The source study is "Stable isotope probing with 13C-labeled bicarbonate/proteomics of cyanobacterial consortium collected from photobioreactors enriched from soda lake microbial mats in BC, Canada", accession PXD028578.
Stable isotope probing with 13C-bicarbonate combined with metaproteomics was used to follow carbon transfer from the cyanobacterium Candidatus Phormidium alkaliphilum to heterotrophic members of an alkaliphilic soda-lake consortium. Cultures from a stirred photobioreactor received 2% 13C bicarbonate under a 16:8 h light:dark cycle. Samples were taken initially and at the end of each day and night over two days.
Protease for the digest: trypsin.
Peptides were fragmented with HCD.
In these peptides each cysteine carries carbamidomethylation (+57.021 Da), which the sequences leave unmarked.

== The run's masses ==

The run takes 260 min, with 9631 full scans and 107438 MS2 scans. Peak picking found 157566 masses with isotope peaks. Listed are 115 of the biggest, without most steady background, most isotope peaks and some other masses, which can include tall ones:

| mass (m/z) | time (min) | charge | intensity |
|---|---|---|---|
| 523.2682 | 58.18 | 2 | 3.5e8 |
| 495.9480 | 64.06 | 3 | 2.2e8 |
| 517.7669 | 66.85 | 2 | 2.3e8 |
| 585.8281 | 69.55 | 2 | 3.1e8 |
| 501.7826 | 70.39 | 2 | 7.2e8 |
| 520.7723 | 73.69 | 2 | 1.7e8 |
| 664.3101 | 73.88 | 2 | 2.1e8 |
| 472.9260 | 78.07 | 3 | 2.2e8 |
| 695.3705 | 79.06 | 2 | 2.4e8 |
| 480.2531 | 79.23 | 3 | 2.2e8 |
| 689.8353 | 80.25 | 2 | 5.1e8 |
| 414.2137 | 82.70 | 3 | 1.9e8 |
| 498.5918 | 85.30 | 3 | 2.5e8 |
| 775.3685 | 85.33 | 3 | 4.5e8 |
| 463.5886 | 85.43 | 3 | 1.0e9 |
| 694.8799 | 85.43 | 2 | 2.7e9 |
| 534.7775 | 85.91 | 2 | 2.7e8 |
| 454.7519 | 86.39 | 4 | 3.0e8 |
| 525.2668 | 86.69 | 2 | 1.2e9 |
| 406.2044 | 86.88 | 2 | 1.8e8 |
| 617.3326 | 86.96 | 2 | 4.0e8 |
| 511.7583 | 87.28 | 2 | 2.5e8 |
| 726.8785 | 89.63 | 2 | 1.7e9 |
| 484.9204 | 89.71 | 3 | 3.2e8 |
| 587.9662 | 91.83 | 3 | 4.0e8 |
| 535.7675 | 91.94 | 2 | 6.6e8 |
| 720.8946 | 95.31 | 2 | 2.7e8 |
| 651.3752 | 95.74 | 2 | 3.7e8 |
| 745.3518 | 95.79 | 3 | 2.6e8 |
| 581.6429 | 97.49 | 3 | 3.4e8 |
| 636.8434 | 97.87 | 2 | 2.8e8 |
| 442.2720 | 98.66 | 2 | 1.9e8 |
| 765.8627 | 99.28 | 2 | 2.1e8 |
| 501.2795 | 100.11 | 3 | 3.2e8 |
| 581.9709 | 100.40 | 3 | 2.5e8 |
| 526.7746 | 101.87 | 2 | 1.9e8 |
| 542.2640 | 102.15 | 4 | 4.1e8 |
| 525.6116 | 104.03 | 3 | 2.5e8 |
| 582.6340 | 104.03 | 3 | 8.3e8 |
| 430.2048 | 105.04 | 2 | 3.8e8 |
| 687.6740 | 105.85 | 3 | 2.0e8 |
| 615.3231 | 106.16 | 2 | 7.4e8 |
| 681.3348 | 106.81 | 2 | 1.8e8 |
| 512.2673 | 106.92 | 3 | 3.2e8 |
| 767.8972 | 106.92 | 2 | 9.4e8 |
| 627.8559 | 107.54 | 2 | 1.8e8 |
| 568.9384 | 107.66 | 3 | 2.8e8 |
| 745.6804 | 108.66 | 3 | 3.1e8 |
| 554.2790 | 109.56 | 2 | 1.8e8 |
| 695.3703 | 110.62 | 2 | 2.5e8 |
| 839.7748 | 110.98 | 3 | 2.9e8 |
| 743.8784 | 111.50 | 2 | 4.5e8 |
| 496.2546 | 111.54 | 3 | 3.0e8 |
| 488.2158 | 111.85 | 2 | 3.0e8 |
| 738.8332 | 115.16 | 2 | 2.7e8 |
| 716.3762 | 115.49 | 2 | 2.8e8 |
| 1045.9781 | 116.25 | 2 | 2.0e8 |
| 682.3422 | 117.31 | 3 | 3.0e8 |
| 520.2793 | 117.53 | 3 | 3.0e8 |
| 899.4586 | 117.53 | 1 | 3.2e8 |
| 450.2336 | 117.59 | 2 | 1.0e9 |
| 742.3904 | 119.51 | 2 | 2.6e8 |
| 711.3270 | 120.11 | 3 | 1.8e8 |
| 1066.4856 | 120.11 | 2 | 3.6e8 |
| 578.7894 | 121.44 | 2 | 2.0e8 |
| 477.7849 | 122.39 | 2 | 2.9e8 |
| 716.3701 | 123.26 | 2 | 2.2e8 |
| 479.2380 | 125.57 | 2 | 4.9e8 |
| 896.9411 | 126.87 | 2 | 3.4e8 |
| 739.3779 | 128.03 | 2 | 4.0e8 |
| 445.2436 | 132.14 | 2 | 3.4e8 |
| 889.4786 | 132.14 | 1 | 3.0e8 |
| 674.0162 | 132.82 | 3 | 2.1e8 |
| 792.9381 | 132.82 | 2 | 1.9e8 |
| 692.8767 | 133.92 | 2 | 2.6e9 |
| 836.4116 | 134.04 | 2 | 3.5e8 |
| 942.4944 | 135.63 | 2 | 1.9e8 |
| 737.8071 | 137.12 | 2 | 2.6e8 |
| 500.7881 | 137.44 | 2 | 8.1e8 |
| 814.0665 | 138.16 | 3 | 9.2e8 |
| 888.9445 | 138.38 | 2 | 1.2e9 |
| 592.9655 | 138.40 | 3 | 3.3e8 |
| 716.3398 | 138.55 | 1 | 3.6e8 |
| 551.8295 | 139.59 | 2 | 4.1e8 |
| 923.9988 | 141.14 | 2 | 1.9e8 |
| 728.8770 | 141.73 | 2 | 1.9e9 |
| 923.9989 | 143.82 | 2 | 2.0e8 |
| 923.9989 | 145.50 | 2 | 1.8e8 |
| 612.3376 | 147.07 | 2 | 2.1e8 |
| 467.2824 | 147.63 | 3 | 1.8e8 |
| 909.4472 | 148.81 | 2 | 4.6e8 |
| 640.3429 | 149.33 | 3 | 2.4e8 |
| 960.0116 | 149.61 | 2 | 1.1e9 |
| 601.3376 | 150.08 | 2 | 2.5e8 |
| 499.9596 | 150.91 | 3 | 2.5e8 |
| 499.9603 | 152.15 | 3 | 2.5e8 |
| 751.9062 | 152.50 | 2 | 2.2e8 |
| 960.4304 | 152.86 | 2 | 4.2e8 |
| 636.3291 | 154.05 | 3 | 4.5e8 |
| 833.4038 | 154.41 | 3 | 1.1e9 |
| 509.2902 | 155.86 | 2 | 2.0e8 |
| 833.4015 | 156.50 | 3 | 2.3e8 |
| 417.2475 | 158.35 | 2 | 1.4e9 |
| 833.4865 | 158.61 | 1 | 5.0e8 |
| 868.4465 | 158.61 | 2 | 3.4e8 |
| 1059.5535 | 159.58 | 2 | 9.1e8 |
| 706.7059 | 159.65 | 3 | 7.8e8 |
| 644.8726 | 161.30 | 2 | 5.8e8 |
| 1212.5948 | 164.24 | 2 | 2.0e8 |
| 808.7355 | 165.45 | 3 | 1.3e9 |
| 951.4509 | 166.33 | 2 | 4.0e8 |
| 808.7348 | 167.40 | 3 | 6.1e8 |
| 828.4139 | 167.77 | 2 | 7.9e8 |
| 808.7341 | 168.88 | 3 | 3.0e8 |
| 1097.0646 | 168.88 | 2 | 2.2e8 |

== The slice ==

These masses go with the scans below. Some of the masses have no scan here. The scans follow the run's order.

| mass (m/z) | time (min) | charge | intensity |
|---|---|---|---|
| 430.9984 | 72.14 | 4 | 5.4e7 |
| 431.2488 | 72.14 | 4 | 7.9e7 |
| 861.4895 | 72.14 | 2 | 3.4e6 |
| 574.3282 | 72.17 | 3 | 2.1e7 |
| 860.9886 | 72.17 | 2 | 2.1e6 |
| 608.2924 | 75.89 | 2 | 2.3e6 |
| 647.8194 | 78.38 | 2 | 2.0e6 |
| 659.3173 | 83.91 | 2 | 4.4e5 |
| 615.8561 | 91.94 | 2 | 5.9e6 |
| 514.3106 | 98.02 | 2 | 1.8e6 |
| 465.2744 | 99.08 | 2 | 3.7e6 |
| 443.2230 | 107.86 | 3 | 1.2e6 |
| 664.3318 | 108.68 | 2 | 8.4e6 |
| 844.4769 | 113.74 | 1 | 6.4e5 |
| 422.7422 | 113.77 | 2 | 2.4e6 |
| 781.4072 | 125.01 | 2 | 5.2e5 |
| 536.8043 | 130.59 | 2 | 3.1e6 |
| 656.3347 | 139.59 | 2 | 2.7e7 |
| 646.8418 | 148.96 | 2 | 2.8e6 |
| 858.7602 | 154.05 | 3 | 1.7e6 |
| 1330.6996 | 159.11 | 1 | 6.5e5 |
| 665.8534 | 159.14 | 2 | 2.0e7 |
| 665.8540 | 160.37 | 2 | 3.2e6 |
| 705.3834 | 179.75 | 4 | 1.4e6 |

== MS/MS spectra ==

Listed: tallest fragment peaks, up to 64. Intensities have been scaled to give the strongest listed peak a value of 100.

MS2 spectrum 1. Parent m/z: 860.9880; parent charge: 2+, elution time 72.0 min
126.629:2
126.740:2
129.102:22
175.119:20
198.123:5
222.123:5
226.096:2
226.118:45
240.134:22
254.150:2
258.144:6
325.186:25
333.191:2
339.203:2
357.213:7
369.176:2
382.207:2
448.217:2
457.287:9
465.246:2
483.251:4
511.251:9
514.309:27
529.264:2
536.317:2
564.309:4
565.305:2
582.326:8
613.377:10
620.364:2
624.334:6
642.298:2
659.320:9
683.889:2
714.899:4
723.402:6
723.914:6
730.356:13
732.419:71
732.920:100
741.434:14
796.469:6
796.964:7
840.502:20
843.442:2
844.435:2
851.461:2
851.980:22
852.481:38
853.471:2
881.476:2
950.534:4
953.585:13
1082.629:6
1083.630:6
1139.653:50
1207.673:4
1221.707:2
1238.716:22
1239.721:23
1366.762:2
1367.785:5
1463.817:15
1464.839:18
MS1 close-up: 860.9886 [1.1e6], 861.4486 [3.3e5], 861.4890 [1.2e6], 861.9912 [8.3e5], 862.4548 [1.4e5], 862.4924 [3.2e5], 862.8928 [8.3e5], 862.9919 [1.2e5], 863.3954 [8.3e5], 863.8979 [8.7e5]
Assignment: EKPQVGEIVQVGPGKR
Certainty: 99%
Alternative assignments: nothing close
Peaks accounted for:
175.119: y1
457.287: y4
514.309: y5
613.377: y6
741.434: y7
840.502: y8
953.585: y9
1082.629: y10
1139.653: y11
1238.716: y12
1366.762: y13
683.889: y13^2
1463.817: y14
732.419: y14^2
796.469: y15^2
258.144: b2
483.251: b4
582.326: b5
881.476: b8
1207.673: b11
1221.707: y12-NH3
723.402: y14-H2O^2
723.914: y14-NH3^2
240.134: b2-H2O
465.246: b4-H2O
564.309: b5-H2O
565.305: b5-NH3
624.334: b12-NH3^2
853.471: a8
851.980: p-H2O^2
852.481: p-NH3^2
198.123: int. PQ-CO
226.118: int. PQ
254.150: int. VGP
325.186: int. PQV
382.207: int. PQVG
511.251: int. PQVGE
732.920: y14^2+i
796.964: y15^2+i
1083.630: y10+i
1239.721: y12+i

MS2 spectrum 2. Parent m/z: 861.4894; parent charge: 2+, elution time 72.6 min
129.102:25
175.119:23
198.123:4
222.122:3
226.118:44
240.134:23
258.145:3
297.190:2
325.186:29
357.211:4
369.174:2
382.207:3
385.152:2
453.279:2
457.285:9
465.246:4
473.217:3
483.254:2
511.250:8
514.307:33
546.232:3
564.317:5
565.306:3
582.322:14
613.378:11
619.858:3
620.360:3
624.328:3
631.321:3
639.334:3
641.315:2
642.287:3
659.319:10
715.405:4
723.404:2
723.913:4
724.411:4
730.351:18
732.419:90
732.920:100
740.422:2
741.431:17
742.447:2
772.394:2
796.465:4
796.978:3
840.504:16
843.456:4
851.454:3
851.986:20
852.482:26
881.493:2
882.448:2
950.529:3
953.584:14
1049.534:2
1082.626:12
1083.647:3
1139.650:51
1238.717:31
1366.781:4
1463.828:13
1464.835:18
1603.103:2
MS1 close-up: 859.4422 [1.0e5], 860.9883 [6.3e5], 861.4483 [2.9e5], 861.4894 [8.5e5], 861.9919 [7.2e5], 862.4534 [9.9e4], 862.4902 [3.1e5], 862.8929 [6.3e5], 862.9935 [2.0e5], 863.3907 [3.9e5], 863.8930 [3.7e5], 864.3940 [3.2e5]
Assignment: EKPQVGEIVQVGPGKR selected as M+1
Certainty: 99%
Alternative assignments: nothing close
Peaks accounted for:
175.119: y1
457.285: y4
514.307: y5
613.378: y6
741.431: y7
840.504: y8
953.584: y9
1082.626: y10
1139.650: y11
1238.717: y12
619.858: y12^2
1366.781: y13
1463.828: y14
732.419: y14^2
796.465: y15^2
258.145: b2
483.254: b4
582.322: b5
724.411: y7-NH3
723.404: y14-H2O^2
723.913: y14-NH3^2
240.134: b2-H2O
465.246: b4-H2O
564.317: b5-H2O
624.328: b12-NH3^2
851.986: p-H2O^2
198.123: int. PQ-CO
226.118: int. PQ
325.186: int. PQV
382.207: int. PQVG
453.279: int. KPQV
511.250: int. PQVGE
620.360: y12^2+i
732.920: y14^2+i
852.482: p-H2O^2+i
1464.835: y14+i

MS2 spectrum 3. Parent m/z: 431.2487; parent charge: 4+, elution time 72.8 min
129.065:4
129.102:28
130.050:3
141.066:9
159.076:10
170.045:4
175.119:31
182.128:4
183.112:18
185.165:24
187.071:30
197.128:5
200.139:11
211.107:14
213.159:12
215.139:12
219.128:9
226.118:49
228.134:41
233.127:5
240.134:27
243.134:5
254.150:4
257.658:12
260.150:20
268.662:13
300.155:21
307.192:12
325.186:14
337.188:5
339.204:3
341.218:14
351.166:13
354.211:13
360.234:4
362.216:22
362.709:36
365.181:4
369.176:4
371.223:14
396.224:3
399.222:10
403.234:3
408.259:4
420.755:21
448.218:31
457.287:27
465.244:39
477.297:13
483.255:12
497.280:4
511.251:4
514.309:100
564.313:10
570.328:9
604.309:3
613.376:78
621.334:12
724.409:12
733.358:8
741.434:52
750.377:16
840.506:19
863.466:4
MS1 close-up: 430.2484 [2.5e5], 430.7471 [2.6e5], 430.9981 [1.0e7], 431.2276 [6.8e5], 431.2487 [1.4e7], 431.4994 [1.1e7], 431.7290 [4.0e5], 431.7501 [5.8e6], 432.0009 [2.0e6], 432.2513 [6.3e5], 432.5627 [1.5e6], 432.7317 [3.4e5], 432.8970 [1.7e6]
Assignment: EKPQVGEIVQVGPGKR selected as M+1
Certainty: 99%
Alternative assignments: nothing close
Peaks accounted for:
175.119: y1
360.234: y3
457.287: y4
514.309: y5
257.658: y5^2
613.376: y6
307.192: y6^2
741.434: y7
371.223: y7^2
840.506: y8
420.755: y8^2
477.297: y9^2
570.328: y11^2
483.255: b4
497.280: y5-NH3
724.409: y7-NH3
362.709: y7-NH3^2
240.134: b2-H2O
337.188: b3-H2O
465.244: b4-H2O
233.127: b4-H2O^2
564.313: b5-H2O
621.334: b6-H2O
750.377: b7-H2O
863.466: b8-H2O
159.076: int. GE-CO
185.165: int. IV-CO
187.071: int. GE
200.139: int. QV-CO
213.159: int. IV
215.139: int. EI-CO
226.118: int. PQ
228.134: int. QV
243.134: int. EI
254.150: int. VGP
300.155: int. GEI
325.186: int. PQV
341.218: int. IVQ
354.211: int. KPQ
399.222: int. VGEI
511.251: int. PQVGE

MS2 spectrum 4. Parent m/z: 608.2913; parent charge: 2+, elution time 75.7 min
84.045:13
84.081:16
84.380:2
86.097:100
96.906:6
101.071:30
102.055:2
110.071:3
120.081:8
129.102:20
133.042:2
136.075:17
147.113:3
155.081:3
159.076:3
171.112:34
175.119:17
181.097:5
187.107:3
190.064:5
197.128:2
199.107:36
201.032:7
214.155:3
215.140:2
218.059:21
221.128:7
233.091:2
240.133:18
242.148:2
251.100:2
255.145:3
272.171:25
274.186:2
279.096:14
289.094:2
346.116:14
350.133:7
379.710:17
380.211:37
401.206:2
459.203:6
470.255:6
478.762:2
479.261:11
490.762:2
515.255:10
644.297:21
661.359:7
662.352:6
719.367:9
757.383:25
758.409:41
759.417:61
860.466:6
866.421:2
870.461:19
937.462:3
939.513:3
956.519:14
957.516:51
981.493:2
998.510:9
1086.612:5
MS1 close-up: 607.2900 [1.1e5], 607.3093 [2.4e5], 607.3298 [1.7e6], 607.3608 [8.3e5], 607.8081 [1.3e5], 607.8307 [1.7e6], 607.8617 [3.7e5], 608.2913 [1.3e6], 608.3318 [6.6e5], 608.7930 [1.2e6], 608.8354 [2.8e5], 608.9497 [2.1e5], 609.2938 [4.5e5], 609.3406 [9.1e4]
Assignment: GCQLLENEPR
Certainty: 99%
Alternative assignments: nothing close
Peaks accounted for:
175.119: y1
272.171: y2
515.255: y4
644.297: y5
757.383: y6
870.461: y7
218.059: b2
346.116: b3
459.203: b4
255.145: y2-NH3
981.493: y8-NH3
490.762: y8-H2O^2
190.064: a2
84.045: imm E-H2O
86.097: imm L/I
101.071: imm Q
102.055: imm E
133.042: imm C(cam)

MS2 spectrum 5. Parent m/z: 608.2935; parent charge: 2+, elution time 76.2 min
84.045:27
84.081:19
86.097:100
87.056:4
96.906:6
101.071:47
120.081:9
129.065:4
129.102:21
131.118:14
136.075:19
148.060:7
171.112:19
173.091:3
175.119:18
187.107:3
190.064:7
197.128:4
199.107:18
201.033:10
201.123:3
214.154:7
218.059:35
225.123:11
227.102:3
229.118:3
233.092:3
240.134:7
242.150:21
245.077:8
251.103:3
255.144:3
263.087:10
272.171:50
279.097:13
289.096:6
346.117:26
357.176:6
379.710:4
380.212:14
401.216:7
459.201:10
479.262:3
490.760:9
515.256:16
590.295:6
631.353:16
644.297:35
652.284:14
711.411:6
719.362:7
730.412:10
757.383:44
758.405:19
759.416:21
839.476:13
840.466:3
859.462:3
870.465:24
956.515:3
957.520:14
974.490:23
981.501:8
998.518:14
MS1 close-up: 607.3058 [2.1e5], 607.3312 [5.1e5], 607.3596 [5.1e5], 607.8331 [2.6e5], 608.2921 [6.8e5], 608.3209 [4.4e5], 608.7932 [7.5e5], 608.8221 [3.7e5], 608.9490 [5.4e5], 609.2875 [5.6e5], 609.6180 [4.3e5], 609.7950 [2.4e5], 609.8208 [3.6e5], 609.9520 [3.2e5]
The same precursor as scan 4. Recurring here: that scan's b3, b4, y1, y2, y4, y5, y6 and y7.
Assignment: GCQLLENEPR
Certainty: 99%
Alternative assignments: nothing close
Peaks accounted for:
175.119: y1
272.171: y2
401.216: y3
515.256: y4
644.297: y5
757.383: y6
870.465: y7
998.518: y8
218.059: b2
346.117: b3
459.201: b4
255.144: y2-NH3
981.501: y8-NH3
490.760: y8-H2O^2
190.064: a2
199.107: int. EP-CO
214.154: int. QL-CO
227.102: int. EP
242.150: int. QL
289.096: int. CQ
357.176: int. LEN
84.045: imm E-H2O
86.097: imm L/I
87.056: imm N
101.071: imm Q

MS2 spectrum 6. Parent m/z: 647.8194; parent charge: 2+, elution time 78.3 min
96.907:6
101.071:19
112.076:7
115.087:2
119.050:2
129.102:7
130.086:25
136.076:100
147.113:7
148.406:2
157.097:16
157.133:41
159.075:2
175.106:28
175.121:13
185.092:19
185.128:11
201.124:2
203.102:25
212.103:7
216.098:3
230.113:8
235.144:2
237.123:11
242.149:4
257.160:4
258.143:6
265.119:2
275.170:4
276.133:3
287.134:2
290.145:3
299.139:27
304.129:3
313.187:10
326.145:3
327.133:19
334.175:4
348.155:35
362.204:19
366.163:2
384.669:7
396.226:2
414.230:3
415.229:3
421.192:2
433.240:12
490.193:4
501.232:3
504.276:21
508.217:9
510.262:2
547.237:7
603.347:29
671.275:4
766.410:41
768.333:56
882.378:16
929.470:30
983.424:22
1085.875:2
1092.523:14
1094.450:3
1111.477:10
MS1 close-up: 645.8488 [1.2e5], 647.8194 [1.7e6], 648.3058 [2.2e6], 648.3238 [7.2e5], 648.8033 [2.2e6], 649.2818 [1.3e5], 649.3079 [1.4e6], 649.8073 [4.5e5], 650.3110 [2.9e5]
Assignment: TTYYYVAASQK
Certainty: 99%
Alternative assignments: nothing close
Peaks accounted for:
147.113: y1
275.170: y2
362.204: y3
433.240: y4
504.276: y5
603.347: y6
766.410: y7
929.470: y8
1092.523: y9
203.102: b2
366.163: b3
129.102: y1-H2O
130.086: y1-NH3
257.160: y2-H2O
258.143: y2-NH3
415.229: y4-H2O
185.092: b2-H2O
348.155: b3-H2O
175.106: a2
159.075: int. AS
212.103: int. AAS-H2O
216.098: int. SQ
230.113: int. AAS
237.123: int. TY-CO
242.149: int. VAA
265.119: int. TY
287.134: int. ASQ
299.139: int. YY-CO
327.133: int. YY
334.175: int. YVA
490.193: int. YYY
101.071: imm Q
136.076: imm Y

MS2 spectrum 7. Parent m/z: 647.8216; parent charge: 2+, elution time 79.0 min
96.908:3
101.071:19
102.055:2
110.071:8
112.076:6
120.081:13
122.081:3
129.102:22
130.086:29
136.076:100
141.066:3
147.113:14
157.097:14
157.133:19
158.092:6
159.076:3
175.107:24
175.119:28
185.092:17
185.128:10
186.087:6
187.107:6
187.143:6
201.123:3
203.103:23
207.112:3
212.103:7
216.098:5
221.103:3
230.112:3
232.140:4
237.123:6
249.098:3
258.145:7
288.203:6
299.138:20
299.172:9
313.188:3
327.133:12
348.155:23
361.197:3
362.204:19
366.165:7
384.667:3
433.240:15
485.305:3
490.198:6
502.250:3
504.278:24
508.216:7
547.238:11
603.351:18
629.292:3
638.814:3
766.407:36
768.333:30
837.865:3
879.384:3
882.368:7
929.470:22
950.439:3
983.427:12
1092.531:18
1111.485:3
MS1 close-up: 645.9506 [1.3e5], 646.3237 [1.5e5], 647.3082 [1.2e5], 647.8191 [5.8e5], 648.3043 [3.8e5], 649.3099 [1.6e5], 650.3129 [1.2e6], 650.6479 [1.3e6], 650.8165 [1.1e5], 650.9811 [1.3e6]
The same precursor as scan 6. The peaks in common include that scan's y1, y3, y4, y5, y6, y7, y8 and y9.
Assignment: TTYYYVAASQK
Certainty: 99%
Alternative assignments: nothing close
Peaks accounted for:
147.113: y1
362.204: y3
433.240: y4
504.278: y5
603.351: y6
766.407: y7
929.470: y8
1092.531: y9
203.103: b2
366.165: b3
129.102: y1-H2O
130.086: y1-NH3
258.145: y2-NH3
185.092: b2-H2O
348.155: b3-H2O
175.107: a2
638.814: p-H2O^2
141.066: int. AS-H2O
159.076: int. AS
212.103: int. AAS-H2O
216.098: int. SQ
230.112: int. AAS
299.138: int. YY-CO
327.133: int. YY
490.198: int. YYY
101.071: imm Q
136.076: imm Y

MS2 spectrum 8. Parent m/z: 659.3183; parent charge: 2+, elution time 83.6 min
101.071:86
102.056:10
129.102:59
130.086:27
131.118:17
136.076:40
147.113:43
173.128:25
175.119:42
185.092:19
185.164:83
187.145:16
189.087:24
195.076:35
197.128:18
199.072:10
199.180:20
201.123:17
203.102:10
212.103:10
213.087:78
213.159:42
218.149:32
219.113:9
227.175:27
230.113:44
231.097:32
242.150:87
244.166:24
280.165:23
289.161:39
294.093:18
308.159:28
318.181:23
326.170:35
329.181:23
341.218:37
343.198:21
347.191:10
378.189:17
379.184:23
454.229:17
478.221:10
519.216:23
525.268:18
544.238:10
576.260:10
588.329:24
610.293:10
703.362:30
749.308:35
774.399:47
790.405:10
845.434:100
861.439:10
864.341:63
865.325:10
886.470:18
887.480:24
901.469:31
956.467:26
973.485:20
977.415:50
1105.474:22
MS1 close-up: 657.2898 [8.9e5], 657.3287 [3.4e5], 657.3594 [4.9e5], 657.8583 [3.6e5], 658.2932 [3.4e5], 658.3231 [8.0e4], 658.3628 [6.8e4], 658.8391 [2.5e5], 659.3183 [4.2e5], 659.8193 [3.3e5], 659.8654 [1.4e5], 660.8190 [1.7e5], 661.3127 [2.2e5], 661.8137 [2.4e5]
Assignment: VLQLDTEDDNR
Certainty: 99%
Alternative assignments: nothing close
Peaks accounted for:
175.119: y1
289.161: y2
519.216: y4
749.308: y6
977.415: y8
1105.474: y9
213.159: b2
341.218: b3
544.238: y9-H2O^2
185.164: a2
101.071: imm Q
102.056: imm E

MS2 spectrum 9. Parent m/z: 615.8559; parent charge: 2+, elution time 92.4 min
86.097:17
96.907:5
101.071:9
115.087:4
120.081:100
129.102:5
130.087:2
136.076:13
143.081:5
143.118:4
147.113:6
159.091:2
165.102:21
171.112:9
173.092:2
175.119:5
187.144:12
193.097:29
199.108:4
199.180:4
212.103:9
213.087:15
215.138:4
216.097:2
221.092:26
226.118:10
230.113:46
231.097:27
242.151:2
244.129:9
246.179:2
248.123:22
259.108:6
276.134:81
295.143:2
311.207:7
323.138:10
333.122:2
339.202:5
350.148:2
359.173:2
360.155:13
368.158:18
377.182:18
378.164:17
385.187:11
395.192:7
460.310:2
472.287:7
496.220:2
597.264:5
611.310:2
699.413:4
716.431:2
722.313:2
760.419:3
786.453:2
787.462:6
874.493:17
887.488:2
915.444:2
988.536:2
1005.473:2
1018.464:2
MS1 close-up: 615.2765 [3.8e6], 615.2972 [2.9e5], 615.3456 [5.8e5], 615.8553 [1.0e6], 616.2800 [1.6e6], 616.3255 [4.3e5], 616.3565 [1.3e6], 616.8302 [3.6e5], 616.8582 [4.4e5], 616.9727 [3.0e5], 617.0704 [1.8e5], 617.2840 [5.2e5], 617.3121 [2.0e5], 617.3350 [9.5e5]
Assignment: AATISANAATIVK
Certainty: 90%
Alternative assignments: nothing close
Peaks accounted for:
147.113: y1
246.179: y2
460.310: y4
716.431: y7
787.462: y8
874.493: y9
143.081: b2
244.129: b3
129.102: y1-H2O
130.087: y1-NH3
699.413: y7-NH3
226.118: b3-H2O
339.202: b4-H2O
611.310: b7-H2O
115.087: a2
86.097: imm L/I

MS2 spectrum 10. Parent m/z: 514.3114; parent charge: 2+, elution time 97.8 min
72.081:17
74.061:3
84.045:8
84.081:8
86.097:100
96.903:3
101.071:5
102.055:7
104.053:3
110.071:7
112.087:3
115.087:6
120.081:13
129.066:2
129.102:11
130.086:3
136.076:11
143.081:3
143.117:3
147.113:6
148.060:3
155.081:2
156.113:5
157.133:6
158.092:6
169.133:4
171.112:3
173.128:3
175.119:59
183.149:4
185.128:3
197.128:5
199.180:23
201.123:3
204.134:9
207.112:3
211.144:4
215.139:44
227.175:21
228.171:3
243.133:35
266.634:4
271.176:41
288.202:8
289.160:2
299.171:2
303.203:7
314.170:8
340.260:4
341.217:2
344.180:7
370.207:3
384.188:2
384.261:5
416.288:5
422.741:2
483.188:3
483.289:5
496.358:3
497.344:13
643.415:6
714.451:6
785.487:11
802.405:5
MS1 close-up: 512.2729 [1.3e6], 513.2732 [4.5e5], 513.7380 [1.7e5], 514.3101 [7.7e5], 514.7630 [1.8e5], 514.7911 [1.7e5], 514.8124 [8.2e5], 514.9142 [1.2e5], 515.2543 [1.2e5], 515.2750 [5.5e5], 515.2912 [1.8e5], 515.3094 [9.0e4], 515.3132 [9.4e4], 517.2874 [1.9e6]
Assignment: LEAAGAVLVGK
Certainty: 99%
Alternative assignments: nothing close
Peaks accounted for:
147.113: y1
204.134: y2
303.203: y3
416.288: y4
643.415: y7
714.451: y8
785.487: y9
243.133: b2
314.170: b3
129.102: y1-H2O
130.086: y1-NH3
215.139: a2
101.071: int. AG-CO
115.087: int. AA-CO
129.066: int. AG
143.081: int. AA
143.117: int. AV-CO
171.112: int. AV
299.171: int. AGAV
341.217: int. GAVL
72.081: imm V
84.045: imm E-H2O
84.081: imm K-NH3
86.097: imm L/I
102.055: imm E

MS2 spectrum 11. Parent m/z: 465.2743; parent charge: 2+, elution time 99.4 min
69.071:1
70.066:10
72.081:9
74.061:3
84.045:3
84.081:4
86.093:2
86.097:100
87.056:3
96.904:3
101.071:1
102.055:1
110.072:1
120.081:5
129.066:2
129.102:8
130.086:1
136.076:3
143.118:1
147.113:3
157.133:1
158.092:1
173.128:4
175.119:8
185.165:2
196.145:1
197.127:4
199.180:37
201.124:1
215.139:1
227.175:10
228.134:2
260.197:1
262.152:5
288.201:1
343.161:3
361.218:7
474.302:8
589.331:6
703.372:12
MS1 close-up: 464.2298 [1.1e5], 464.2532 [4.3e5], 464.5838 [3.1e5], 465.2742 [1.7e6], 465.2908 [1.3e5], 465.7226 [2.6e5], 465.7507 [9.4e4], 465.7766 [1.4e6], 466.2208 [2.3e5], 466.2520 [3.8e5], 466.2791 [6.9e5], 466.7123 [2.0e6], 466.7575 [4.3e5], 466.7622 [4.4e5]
Assignment: LLNDIVSR
Certainty: 99%
Alternative assignments: nothing close
Peaks accounted for:
175.119: y1
262.152: y2
361.218: y3
474.302: y4
589.331: y5
703.372: y6
227.175: b2
158.092: y1-NH3
199.180: a2
228.134: int. LN
343.161: int. LND
72.081: imm V
86.097: imm L/I
87.056: imm N

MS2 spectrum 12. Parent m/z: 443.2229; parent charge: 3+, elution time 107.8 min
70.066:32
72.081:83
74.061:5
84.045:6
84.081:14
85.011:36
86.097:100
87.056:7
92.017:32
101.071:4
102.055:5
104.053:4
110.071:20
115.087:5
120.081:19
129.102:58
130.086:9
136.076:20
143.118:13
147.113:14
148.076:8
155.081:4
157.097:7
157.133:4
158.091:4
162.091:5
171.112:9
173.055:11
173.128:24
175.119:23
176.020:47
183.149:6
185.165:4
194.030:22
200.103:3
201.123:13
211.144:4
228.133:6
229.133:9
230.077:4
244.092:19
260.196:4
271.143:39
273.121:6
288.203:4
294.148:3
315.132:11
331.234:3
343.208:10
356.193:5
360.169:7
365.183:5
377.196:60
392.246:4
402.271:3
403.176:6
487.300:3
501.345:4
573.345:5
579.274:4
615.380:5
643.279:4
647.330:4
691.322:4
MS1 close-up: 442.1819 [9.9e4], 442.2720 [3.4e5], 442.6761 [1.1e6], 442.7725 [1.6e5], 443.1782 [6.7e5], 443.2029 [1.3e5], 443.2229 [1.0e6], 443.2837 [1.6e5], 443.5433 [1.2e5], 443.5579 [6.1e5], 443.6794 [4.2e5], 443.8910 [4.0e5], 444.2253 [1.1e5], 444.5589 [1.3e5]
Assignment: SLASNIVYDAM(ox)K
Certainty: 90%
Alternative assignments: nothing close
Peaks accounted for:
147.113: y1
74.061: y1^2
294.148: y2
365.183: y3
643.279: y5
201.123: b2
129.102: y1-H2O
130.086: y1-NH3
579.274: y5-CH4SO
173.128: a2
273.121: int. ASN
72.081: imm V
84.081: imm K-NH3
86.097: imm L/I
87.056: imm N
104.053: imm M
136.076: imm Y

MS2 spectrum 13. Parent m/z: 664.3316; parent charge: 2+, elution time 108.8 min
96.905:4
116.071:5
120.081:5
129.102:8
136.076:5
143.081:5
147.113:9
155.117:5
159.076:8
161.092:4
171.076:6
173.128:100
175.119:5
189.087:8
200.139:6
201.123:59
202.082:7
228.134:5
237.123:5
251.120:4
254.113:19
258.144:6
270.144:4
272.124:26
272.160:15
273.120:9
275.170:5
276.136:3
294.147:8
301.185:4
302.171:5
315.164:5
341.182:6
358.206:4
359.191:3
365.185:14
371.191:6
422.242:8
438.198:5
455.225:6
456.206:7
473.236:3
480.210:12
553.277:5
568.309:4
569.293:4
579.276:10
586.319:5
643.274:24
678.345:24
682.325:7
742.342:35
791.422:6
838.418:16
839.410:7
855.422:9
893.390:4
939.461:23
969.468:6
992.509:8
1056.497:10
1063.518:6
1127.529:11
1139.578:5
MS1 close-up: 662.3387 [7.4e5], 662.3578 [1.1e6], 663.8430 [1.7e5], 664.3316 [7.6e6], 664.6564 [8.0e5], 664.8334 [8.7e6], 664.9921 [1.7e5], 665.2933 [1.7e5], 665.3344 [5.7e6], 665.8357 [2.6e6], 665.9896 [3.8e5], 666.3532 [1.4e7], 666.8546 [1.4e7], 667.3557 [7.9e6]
The same neutral mass as scan 12, at another charge. Shared peaks include that scan's b2, y1, y2, y3 and y5.
Assignment: SLASNIVYDAM(ox)K
Certainty: 99%
Alternative assignments: nothing close
Peaks accounted for:
147.113: y1
294.147: y2
365.185: y3
480.210: y4
643.274: y5
742.342: y6
855.422: y7
969.468: y8
1056.497: y9
1127.529: y10
201.123: b2
272.160: b3
359.191: b4
473.236: b5
586.319: b6
129.102: y1-H2O
276.136: y2-H2O
301.185: y3-CH4SO
579.276: y5-CH4SO
678.345: y6-CH4SO
791.422: y7-CH4SO
341.182: b4-H2O
455.225: b5-H2O
456.206: b5-NH3
568.309: b6-H2O
569.293: b6-NH3
173.128: a2
159.076: int. AS
200.139: int. NI-CO
202.082: int. SN
228.134: int. NI
273.120: int. ASN
315.164: int. SNI
136.076: imm Y
Another precursor seems to contribute: STTVTGVEMFQK, 2+, precursor 664.33. Ions: b2 189.087, y2 275.170, y3 422.242, y4 553.277, y5 682.325, y8 939.461, y10 1139.578

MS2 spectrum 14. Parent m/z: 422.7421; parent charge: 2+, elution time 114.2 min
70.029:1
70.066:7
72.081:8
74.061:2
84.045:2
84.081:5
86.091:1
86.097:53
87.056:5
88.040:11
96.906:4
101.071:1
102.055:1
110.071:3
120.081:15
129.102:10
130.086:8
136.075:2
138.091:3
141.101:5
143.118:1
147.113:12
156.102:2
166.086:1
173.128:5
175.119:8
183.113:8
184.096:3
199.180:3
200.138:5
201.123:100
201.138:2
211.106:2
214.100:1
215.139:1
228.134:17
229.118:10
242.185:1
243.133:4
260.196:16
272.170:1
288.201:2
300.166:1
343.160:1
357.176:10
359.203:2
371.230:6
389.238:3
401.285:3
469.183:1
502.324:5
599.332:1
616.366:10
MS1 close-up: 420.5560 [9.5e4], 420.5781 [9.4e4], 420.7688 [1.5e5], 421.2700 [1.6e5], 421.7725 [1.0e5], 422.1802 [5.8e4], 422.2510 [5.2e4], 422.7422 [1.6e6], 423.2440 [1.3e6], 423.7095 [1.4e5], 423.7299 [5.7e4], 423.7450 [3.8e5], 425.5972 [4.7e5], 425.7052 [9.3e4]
Assignment: DLNLEIK
Certainty: 99%
Alternative assignments: nothing close
Peaks accounted for:
147.113: y1
260.196: y2
389.238: y3
502.324: y4
616.366: y5
229.118: b2
343.160: b3
129.102: y1-H2O
130.086: y1-NH3
242.185: y2-H2O
371.230: y3-H2O
211.106: b2-H2O
88.040: a1
201.123: a2
200.138: int. LN-CO
215.139: int. LE-CO
228.134: int. LN
243.133: int. LE
357.176: int. NLE
84.045: imm E-H2O
84.081: imm K-NH3
86.097: imm L/I
87.056: imm N
102.055: imm E

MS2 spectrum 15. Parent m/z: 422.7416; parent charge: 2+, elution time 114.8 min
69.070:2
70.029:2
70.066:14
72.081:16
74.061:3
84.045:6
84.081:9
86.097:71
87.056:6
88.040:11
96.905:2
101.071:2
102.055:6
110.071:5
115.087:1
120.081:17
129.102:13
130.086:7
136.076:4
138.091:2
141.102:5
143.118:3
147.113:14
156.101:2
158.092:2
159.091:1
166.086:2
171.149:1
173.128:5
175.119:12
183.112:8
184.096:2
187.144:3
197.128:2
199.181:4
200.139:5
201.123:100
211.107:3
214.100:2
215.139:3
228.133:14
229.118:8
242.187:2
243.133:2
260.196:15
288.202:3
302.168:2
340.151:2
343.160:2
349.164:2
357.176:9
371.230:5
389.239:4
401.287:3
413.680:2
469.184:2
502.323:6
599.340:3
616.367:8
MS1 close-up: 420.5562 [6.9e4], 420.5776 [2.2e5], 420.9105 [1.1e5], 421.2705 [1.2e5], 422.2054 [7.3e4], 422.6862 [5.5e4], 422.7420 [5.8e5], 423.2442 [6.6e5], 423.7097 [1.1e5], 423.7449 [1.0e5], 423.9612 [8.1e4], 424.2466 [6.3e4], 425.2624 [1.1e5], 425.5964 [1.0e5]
The same precursor as scan 14. Shared peaks include that scan's b2, b3, y1, y2, y3, y4 and y5.
Assignment: DLNLEIK
Certainty: 99%
Alternative assignments: nothing close
Peaks accounted for:
147.113: y1
260.196: y2
389.239: y3
502.323: y4
616.367: y5
229.118: b2
343.160: b3
129.102: y1-H2O
130.086: y1-NH3
242.187: y2-H2O
371.230: y3-H2O
599.340: y5-NH3
211.107: b2-H2O
88.040: a1
201.123: a2
200.139: int. LN-CO
215.139: int. LE-CO
228.133: int. LN
243.133: int. LE
357.176: int. NLE
84.045: imm E-H2O
84.081: imm K-NH3
86.097: imm L/I
87.056: imm N
102.055: imm E

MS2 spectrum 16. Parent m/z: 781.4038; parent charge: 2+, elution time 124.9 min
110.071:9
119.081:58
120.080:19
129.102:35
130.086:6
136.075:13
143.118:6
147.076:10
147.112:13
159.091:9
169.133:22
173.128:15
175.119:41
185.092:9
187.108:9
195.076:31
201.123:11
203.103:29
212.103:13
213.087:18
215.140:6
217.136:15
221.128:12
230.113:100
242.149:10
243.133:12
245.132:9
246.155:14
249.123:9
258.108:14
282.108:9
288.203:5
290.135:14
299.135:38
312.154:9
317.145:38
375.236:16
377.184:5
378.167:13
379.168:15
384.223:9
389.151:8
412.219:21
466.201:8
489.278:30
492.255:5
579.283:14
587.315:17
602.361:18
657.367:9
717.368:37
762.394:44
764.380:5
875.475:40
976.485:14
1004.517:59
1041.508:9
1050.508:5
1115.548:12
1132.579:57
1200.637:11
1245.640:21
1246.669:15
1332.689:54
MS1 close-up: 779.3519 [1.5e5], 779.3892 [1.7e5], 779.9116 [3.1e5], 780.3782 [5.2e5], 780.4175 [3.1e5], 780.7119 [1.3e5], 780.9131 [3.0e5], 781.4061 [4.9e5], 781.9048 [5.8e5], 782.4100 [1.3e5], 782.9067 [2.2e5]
Assignment: TQSLQELCINSIR
Certainty: 99%
Alternative assignments: nothing close
Peaks accounted for:
175.119: y1
288.203: y2
375.236: y3
489.278: y4
602.361: y5
762.394: y6
875.475: y7
1004.517: y8
1132.579: y9
1332.689: y11
230.113: b2
317.145: b3
1115.548: y9-NH3
212.103: b2-H2O
213.087: b2-NH3
299.135: b3-H2O
412.219: b4-H2O
173.128: int. SL-CO
201.123: int. SL
215.140: int. EL-CO
242.149: int. LQ
243.133: int. EL
258.108: int. QE

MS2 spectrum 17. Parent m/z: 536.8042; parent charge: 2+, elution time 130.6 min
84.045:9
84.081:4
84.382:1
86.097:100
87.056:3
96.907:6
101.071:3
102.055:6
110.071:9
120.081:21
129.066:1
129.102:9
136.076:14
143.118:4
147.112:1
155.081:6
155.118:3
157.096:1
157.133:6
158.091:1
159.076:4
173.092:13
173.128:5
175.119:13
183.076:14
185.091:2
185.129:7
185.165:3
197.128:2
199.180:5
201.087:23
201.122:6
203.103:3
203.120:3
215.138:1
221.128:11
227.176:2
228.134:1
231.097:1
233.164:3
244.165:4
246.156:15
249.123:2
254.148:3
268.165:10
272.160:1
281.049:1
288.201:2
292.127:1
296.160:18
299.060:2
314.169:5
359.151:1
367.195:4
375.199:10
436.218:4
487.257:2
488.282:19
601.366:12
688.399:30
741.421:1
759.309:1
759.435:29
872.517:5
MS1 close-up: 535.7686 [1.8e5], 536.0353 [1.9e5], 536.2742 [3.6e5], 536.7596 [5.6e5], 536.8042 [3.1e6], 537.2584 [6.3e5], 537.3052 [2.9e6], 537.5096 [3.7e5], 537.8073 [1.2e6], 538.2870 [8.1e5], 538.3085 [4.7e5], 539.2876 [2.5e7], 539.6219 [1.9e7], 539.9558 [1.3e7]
Assignment: EAIASLLEAR
Certainty: 99%
Alternative assignments: nothing close
Peaks accounted for:
175.119: y1
246.156: y2
375.199: y3
488.282: y4
601.366: y5
688.399: y6
759.435: y7
872.517: y8
201.087: b2
314.169: b3
158.091: y1-NH3
741.421: y7-H2O
183.076: b2-H2O
296.160: b3-H2O
367.195: b4-H2O
102.055: a1
173.092: a2
157.133: int. AI-CO
159.076: int. AS
173.128: int. SL-CO
185.129: int. AI
199.180: int. LL-CO
201.122: int. SL
227.176: int. LL
254.148: int. IAS-H2O
272.160: int. IAS
84.045: imm E-H2O
86.097: imm L/I

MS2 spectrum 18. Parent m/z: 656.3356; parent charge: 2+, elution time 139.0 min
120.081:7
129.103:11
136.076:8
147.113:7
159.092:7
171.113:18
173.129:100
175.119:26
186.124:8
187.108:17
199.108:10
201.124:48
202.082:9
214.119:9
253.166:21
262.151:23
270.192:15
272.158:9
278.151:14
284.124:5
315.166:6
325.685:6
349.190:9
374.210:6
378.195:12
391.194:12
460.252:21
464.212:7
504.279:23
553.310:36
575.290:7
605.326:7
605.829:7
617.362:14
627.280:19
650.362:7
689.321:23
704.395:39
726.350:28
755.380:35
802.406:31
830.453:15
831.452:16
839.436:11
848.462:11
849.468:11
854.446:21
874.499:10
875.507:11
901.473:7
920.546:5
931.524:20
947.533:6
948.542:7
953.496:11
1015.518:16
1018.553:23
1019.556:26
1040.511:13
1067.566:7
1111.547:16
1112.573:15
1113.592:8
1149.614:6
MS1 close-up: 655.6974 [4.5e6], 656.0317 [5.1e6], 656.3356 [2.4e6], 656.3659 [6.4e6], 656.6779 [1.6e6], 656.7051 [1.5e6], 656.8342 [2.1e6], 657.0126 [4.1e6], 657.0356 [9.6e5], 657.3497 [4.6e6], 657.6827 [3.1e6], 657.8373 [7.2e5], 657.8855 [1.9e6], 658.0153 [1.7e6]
Against scan 12, the neutral mass is about 15.99 Da lighter. Shared peaks include scan 12's b2 and y1. Moved by the same mass: scan 12's y2 to 278.151, y3 to 349.190, y5 to 627.280.
Assignment: SLASNIVYDAMK
Certainty: 99%
Alternative assignments: nothing close
Peaks accounted for:
147.113: y1
278.151: y2
349.190: y3
464.212: y4
627.280: y5
726.350: y6
839.436: y7
1040.511: y9
1111.547: y10
201.124: b2
272.158: b3
848.462: b8
129.103: y1-H2O
173.129: a2
315.166: int. SNI
136.076: imm Y
849.468: b8+i
Another precursor seems to contribute: LRGNAQDVVNVINDIGDR, 3+, precursor 656.68. Ions: y1 175.119, b2 270.192, y4 460.252, y6 689.321, b7 755.380, y7 802.406, b8 854.446, y8 901.473, y9 1015.518, b10 1067.566

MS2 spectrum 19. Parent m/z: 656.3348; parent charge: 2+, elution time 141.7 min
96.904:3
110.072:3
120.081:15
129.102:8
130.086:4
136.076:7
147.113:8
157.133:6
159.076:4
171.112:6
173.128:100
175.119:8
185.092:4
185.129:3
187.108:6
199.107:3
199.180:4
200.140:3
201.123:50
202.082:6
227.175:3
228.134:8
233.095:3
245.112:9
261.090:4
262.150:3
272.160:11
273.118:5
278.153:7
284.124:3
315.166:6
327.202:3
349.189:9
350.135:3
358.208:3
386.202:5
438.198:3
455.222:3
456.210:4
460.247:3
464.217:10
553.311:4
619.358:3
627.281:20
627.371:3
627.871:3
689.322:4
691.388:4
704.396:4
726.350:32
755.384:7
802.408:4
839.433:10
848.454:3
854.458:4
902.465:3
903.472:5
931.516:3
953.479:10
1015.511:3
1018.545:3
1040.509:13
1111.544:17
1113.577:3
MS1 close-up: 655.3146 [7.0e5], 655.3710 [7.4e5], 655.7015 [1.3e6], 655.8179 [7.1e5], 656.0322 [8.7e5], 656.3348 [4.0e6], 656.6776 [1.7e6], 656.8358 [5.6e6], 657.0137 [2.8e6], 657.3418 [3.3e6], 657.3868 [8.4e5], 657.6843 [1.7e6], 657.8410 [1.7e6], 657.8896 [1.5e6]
Same precursor as scan 18, but 3 min later. The peaks in common include that scan's y2, y3, y4, y5, y6, y7, y9 and y10.
Assignment: SLASNIVYDAMK
Certainty: 99%
Alternative assignments: nothing close
Peaks accounted for:
147.113: y1
278.153: y2
349.189: y3
464.217: y4
627.281: y5
726.350: y6
839.433: y7
953.479: y8
1040.509: y9
1111.544: y10
201.123: b2
272.160: b3
848.454: b8
129.102: y1-H2O
130.086: y1-NH3
455.222: b5-H2O
456.210: b5-NH3
173.128: a2
157.133: int. LA-CO
159.076: int. AS
185.129: int. LA
200.140: int. NI-CO
202.082: int. SN
228.134: int. NI
273.118: int. ASN
315.166: int. SNI
327.202: int. NIV
350.135: int. YDA
386.202: int. LASN
136.076: imm Y

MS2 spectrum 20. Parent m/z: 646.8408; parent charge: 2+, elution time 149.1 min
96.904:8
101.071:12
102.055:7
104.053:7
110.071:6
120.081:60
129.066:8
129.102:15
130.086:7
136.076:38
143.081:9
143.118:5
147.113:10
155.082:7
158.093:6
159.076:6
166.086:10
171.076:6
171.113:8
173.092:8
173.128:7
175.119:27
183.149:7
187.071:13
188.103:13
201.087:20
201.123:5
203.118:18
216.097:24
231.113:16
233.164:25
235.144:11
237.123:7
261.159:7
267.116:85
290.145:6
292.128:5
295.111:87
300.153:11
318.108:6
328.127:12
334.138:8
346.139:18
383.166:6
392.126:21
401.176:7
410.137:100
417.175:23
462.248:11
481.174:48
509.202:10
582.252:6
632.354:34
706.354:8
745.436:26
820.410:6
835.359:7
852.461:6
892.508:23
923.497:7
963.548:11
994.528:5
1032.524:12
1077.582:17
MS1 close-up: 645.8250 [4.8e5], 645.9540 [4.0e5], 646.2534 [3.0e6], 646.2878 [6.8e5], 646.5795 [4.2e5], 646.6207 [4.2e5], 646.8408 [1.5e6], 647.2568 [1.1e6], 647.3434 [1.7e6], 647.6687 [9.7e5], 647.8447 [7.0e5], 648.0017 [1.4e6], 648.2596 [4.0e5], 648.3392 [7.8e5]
Assignment: NTNAFLGLGVMR
Certainty: 99%
Alternative assignments: nothing close
Peaks accounted for:
175.119: y1
462.248: y4
632.354: y6
745.436: y7
892.508: y8
963.548: y9
1077.582: y10
216.097: b2
401.176: b4
158.093: y1-NH3
383.166: b4-H2O
188.103: a2
104.053: imm M
120.081: imm F

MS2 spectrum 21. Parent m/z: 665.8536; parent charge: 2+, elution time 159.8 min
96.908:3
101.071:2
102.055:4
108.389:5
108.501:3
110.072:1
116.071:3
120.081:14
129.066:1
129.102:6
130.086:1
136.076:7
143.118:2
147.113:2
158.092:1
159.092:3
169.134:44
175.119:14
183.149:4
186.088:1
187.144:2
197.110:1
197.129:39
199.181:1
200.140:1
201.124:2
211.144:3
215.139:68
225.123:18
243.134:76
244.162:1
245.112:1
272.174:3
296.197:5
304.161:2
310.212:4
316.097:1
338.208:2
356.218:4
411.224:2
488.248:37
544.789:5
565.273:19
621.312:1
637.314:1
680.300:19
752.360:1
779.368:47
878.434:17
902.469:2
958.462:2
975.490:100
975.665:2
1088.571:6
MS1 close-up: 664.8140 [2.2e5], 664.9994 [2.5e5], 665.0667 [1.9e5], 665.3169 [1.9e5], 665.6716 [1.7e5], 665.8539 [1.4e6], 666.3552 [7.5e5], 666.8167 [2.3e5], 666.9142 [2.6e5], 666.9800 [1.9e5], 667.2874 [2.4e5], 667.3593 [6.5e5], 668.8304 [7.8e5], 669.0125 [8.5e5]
Assignment: ELLPVVDNFER
Certainty: 99%
Alternative assignments: nothing close
Peaks accounted for:
175.119: y1
304.161: y2
565.273: y4
680.300: y5
779.368: y6
878.434: y7
975.490: y8
488.248: y8^2
1088.571: y9
544.789: y9^2
243.134: b2
356.218: b3
158.092: y1-NH3
958.462: y8-NH3
225.123: b2-H2O
338.208: b3-H2O
102.055: a1
215.139: a2
169.134: int. PV-CO
183.149: int. LP-CO
197.129: int. PV
211.144: int. LP
296.197: int. PVV
310.212: int. LPV
411.224: int. PVVD
120.081: imm F

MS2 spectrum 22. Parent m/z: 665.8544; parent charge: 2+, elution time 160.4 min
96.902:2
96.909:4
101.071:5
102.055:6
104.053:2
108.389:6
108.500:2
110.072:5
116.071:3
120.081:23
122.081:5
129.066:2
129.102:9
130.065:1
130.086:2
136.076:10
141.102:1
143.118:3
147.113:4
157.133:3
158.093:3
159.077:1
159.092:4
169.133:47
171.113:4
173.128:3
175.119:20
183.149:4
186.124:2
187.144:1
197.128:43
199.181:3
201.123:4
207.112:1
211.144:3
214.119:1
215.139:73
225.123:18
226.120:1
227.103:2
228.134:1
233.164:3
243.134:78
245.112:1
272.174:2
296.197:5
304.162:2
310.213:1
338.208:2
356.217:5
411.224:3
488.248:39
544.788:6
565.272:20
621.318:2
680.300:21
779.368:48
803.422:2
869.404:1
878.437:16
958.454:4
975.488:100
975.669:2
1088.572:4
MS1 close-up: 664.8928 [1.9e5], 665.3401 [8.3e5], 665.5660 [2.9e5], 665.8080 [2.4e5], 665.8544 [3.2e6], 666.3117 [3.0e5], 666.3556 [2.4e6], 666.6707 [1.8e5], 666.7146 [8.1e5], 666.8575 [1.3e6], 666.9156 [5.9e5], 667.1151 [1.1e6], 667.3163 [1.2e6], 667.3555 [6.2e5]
The same precursor as scan 21. The peaks in common include scan 21's y4, y5, y6, y7, y8, y8^2, y9 and y9^2.
Assignment: ELLPVVDNFER
Certainty: 99%
Alternative assignments: nothing close
Peaks accounted for:
175.119: y1
304.162: y2
565.272: y4
680.300: y5
779.368: y6
878.437: y7
975.488: y8
488.248: y8^2
1088.572: y9
544.788: y9^2
243.134: b2
356.217: b3
158.093: y1-NH3
958.454: y8-NH3
225.123: b2-H2O
338.208: b3-H2O
102.055: a1
215.139: a2
169.133: int. PV-CO
183.149: int. LP-CO
197.128: int. PV
211.144: int. LP
296.197: int. PVV
310.213: int. LPV
411.224: int. PVVD
120.081: imm F

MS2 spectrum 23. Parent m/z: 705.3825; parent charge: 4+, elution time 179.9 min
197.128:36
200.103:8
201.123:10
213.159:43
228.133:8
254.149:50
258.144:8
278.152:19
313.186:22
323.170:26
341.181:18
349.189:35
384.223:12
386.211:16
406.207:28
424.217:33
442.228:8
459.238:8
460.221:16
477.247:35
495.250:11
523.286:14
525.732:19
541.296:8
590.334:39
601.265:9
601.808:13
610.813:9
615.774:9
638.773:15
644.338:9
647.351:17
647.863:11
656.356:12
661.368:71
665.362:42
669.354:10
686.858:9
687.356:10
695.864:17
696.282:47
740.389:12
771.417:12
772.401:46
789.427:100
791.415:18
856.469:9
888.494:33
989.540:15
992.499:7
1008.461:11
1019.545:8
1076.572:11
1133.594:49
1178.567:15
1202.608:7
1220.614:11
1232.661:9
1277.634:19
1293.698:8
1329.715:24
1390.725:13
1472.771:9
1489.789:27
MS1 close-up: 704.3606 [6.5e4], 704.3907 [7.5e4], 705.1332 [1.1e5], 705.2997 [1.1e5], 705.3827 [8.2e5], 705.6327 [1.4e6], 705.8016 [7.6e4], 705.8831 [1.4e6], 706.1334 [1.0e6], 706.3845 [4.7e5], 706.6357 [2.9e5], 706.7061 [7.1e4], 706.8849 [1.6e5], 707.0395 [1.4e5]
Assignment: no confident match

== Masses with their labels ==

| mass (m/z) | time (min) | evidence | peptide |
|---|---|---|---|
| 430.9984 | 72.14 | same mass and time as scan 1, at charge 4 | EKPQVGEIVQVGPGKR |
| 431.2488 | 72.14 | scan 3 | EKPQVGEIVQVGPGKR selected as M+1 |
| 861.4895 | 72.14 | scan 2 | EKPQVGEIVQVGPGKR selected as M+1 |
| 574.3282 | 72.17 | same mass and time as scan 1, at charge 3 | EKPQVGEIVQVGPGKR |
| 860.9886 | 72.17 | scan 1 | EKPQVGEIVQVGPGKR |
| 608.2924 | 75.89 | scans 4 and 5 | GCQLLENEPR |
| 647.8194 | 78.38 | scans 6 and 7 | TTYYYVAASQK |
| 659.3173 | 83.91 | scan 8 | VLQLDTEDDNR |
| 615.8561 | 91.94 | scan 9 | AATISANAATIVK |
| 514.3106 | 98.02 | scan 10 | LEAAGAVLVGK |
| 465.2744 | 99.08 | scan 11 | LLNDIVSR |
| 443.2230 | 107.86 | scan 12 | SLASNIVYDAM(ox)K |
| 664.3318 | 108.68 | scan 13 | SLASNIVYDAM(ox)K |
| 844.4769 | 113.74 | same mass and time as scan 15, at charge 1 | DLNLEIK |
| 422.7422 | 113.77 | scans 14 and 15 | DLNLEIK |
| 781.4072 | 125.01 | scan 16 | TQSLQELCINSIR |
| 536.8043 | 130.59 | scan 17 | EAIASLLEAR |
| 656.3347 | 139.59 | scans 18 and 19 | SLASNIVYDAMK |
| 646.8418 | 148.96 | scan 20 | NTNAFLGLGVMR |
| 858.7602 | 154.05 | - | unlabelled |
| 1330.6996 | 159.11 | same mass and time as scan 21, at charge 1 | ELLPVVDNFER |
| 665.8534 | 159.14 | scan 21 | ELLPVVDNFER |
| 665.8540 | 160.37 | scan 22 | ELLPVVDNFER |
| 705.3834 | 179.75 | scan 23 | unlabelled |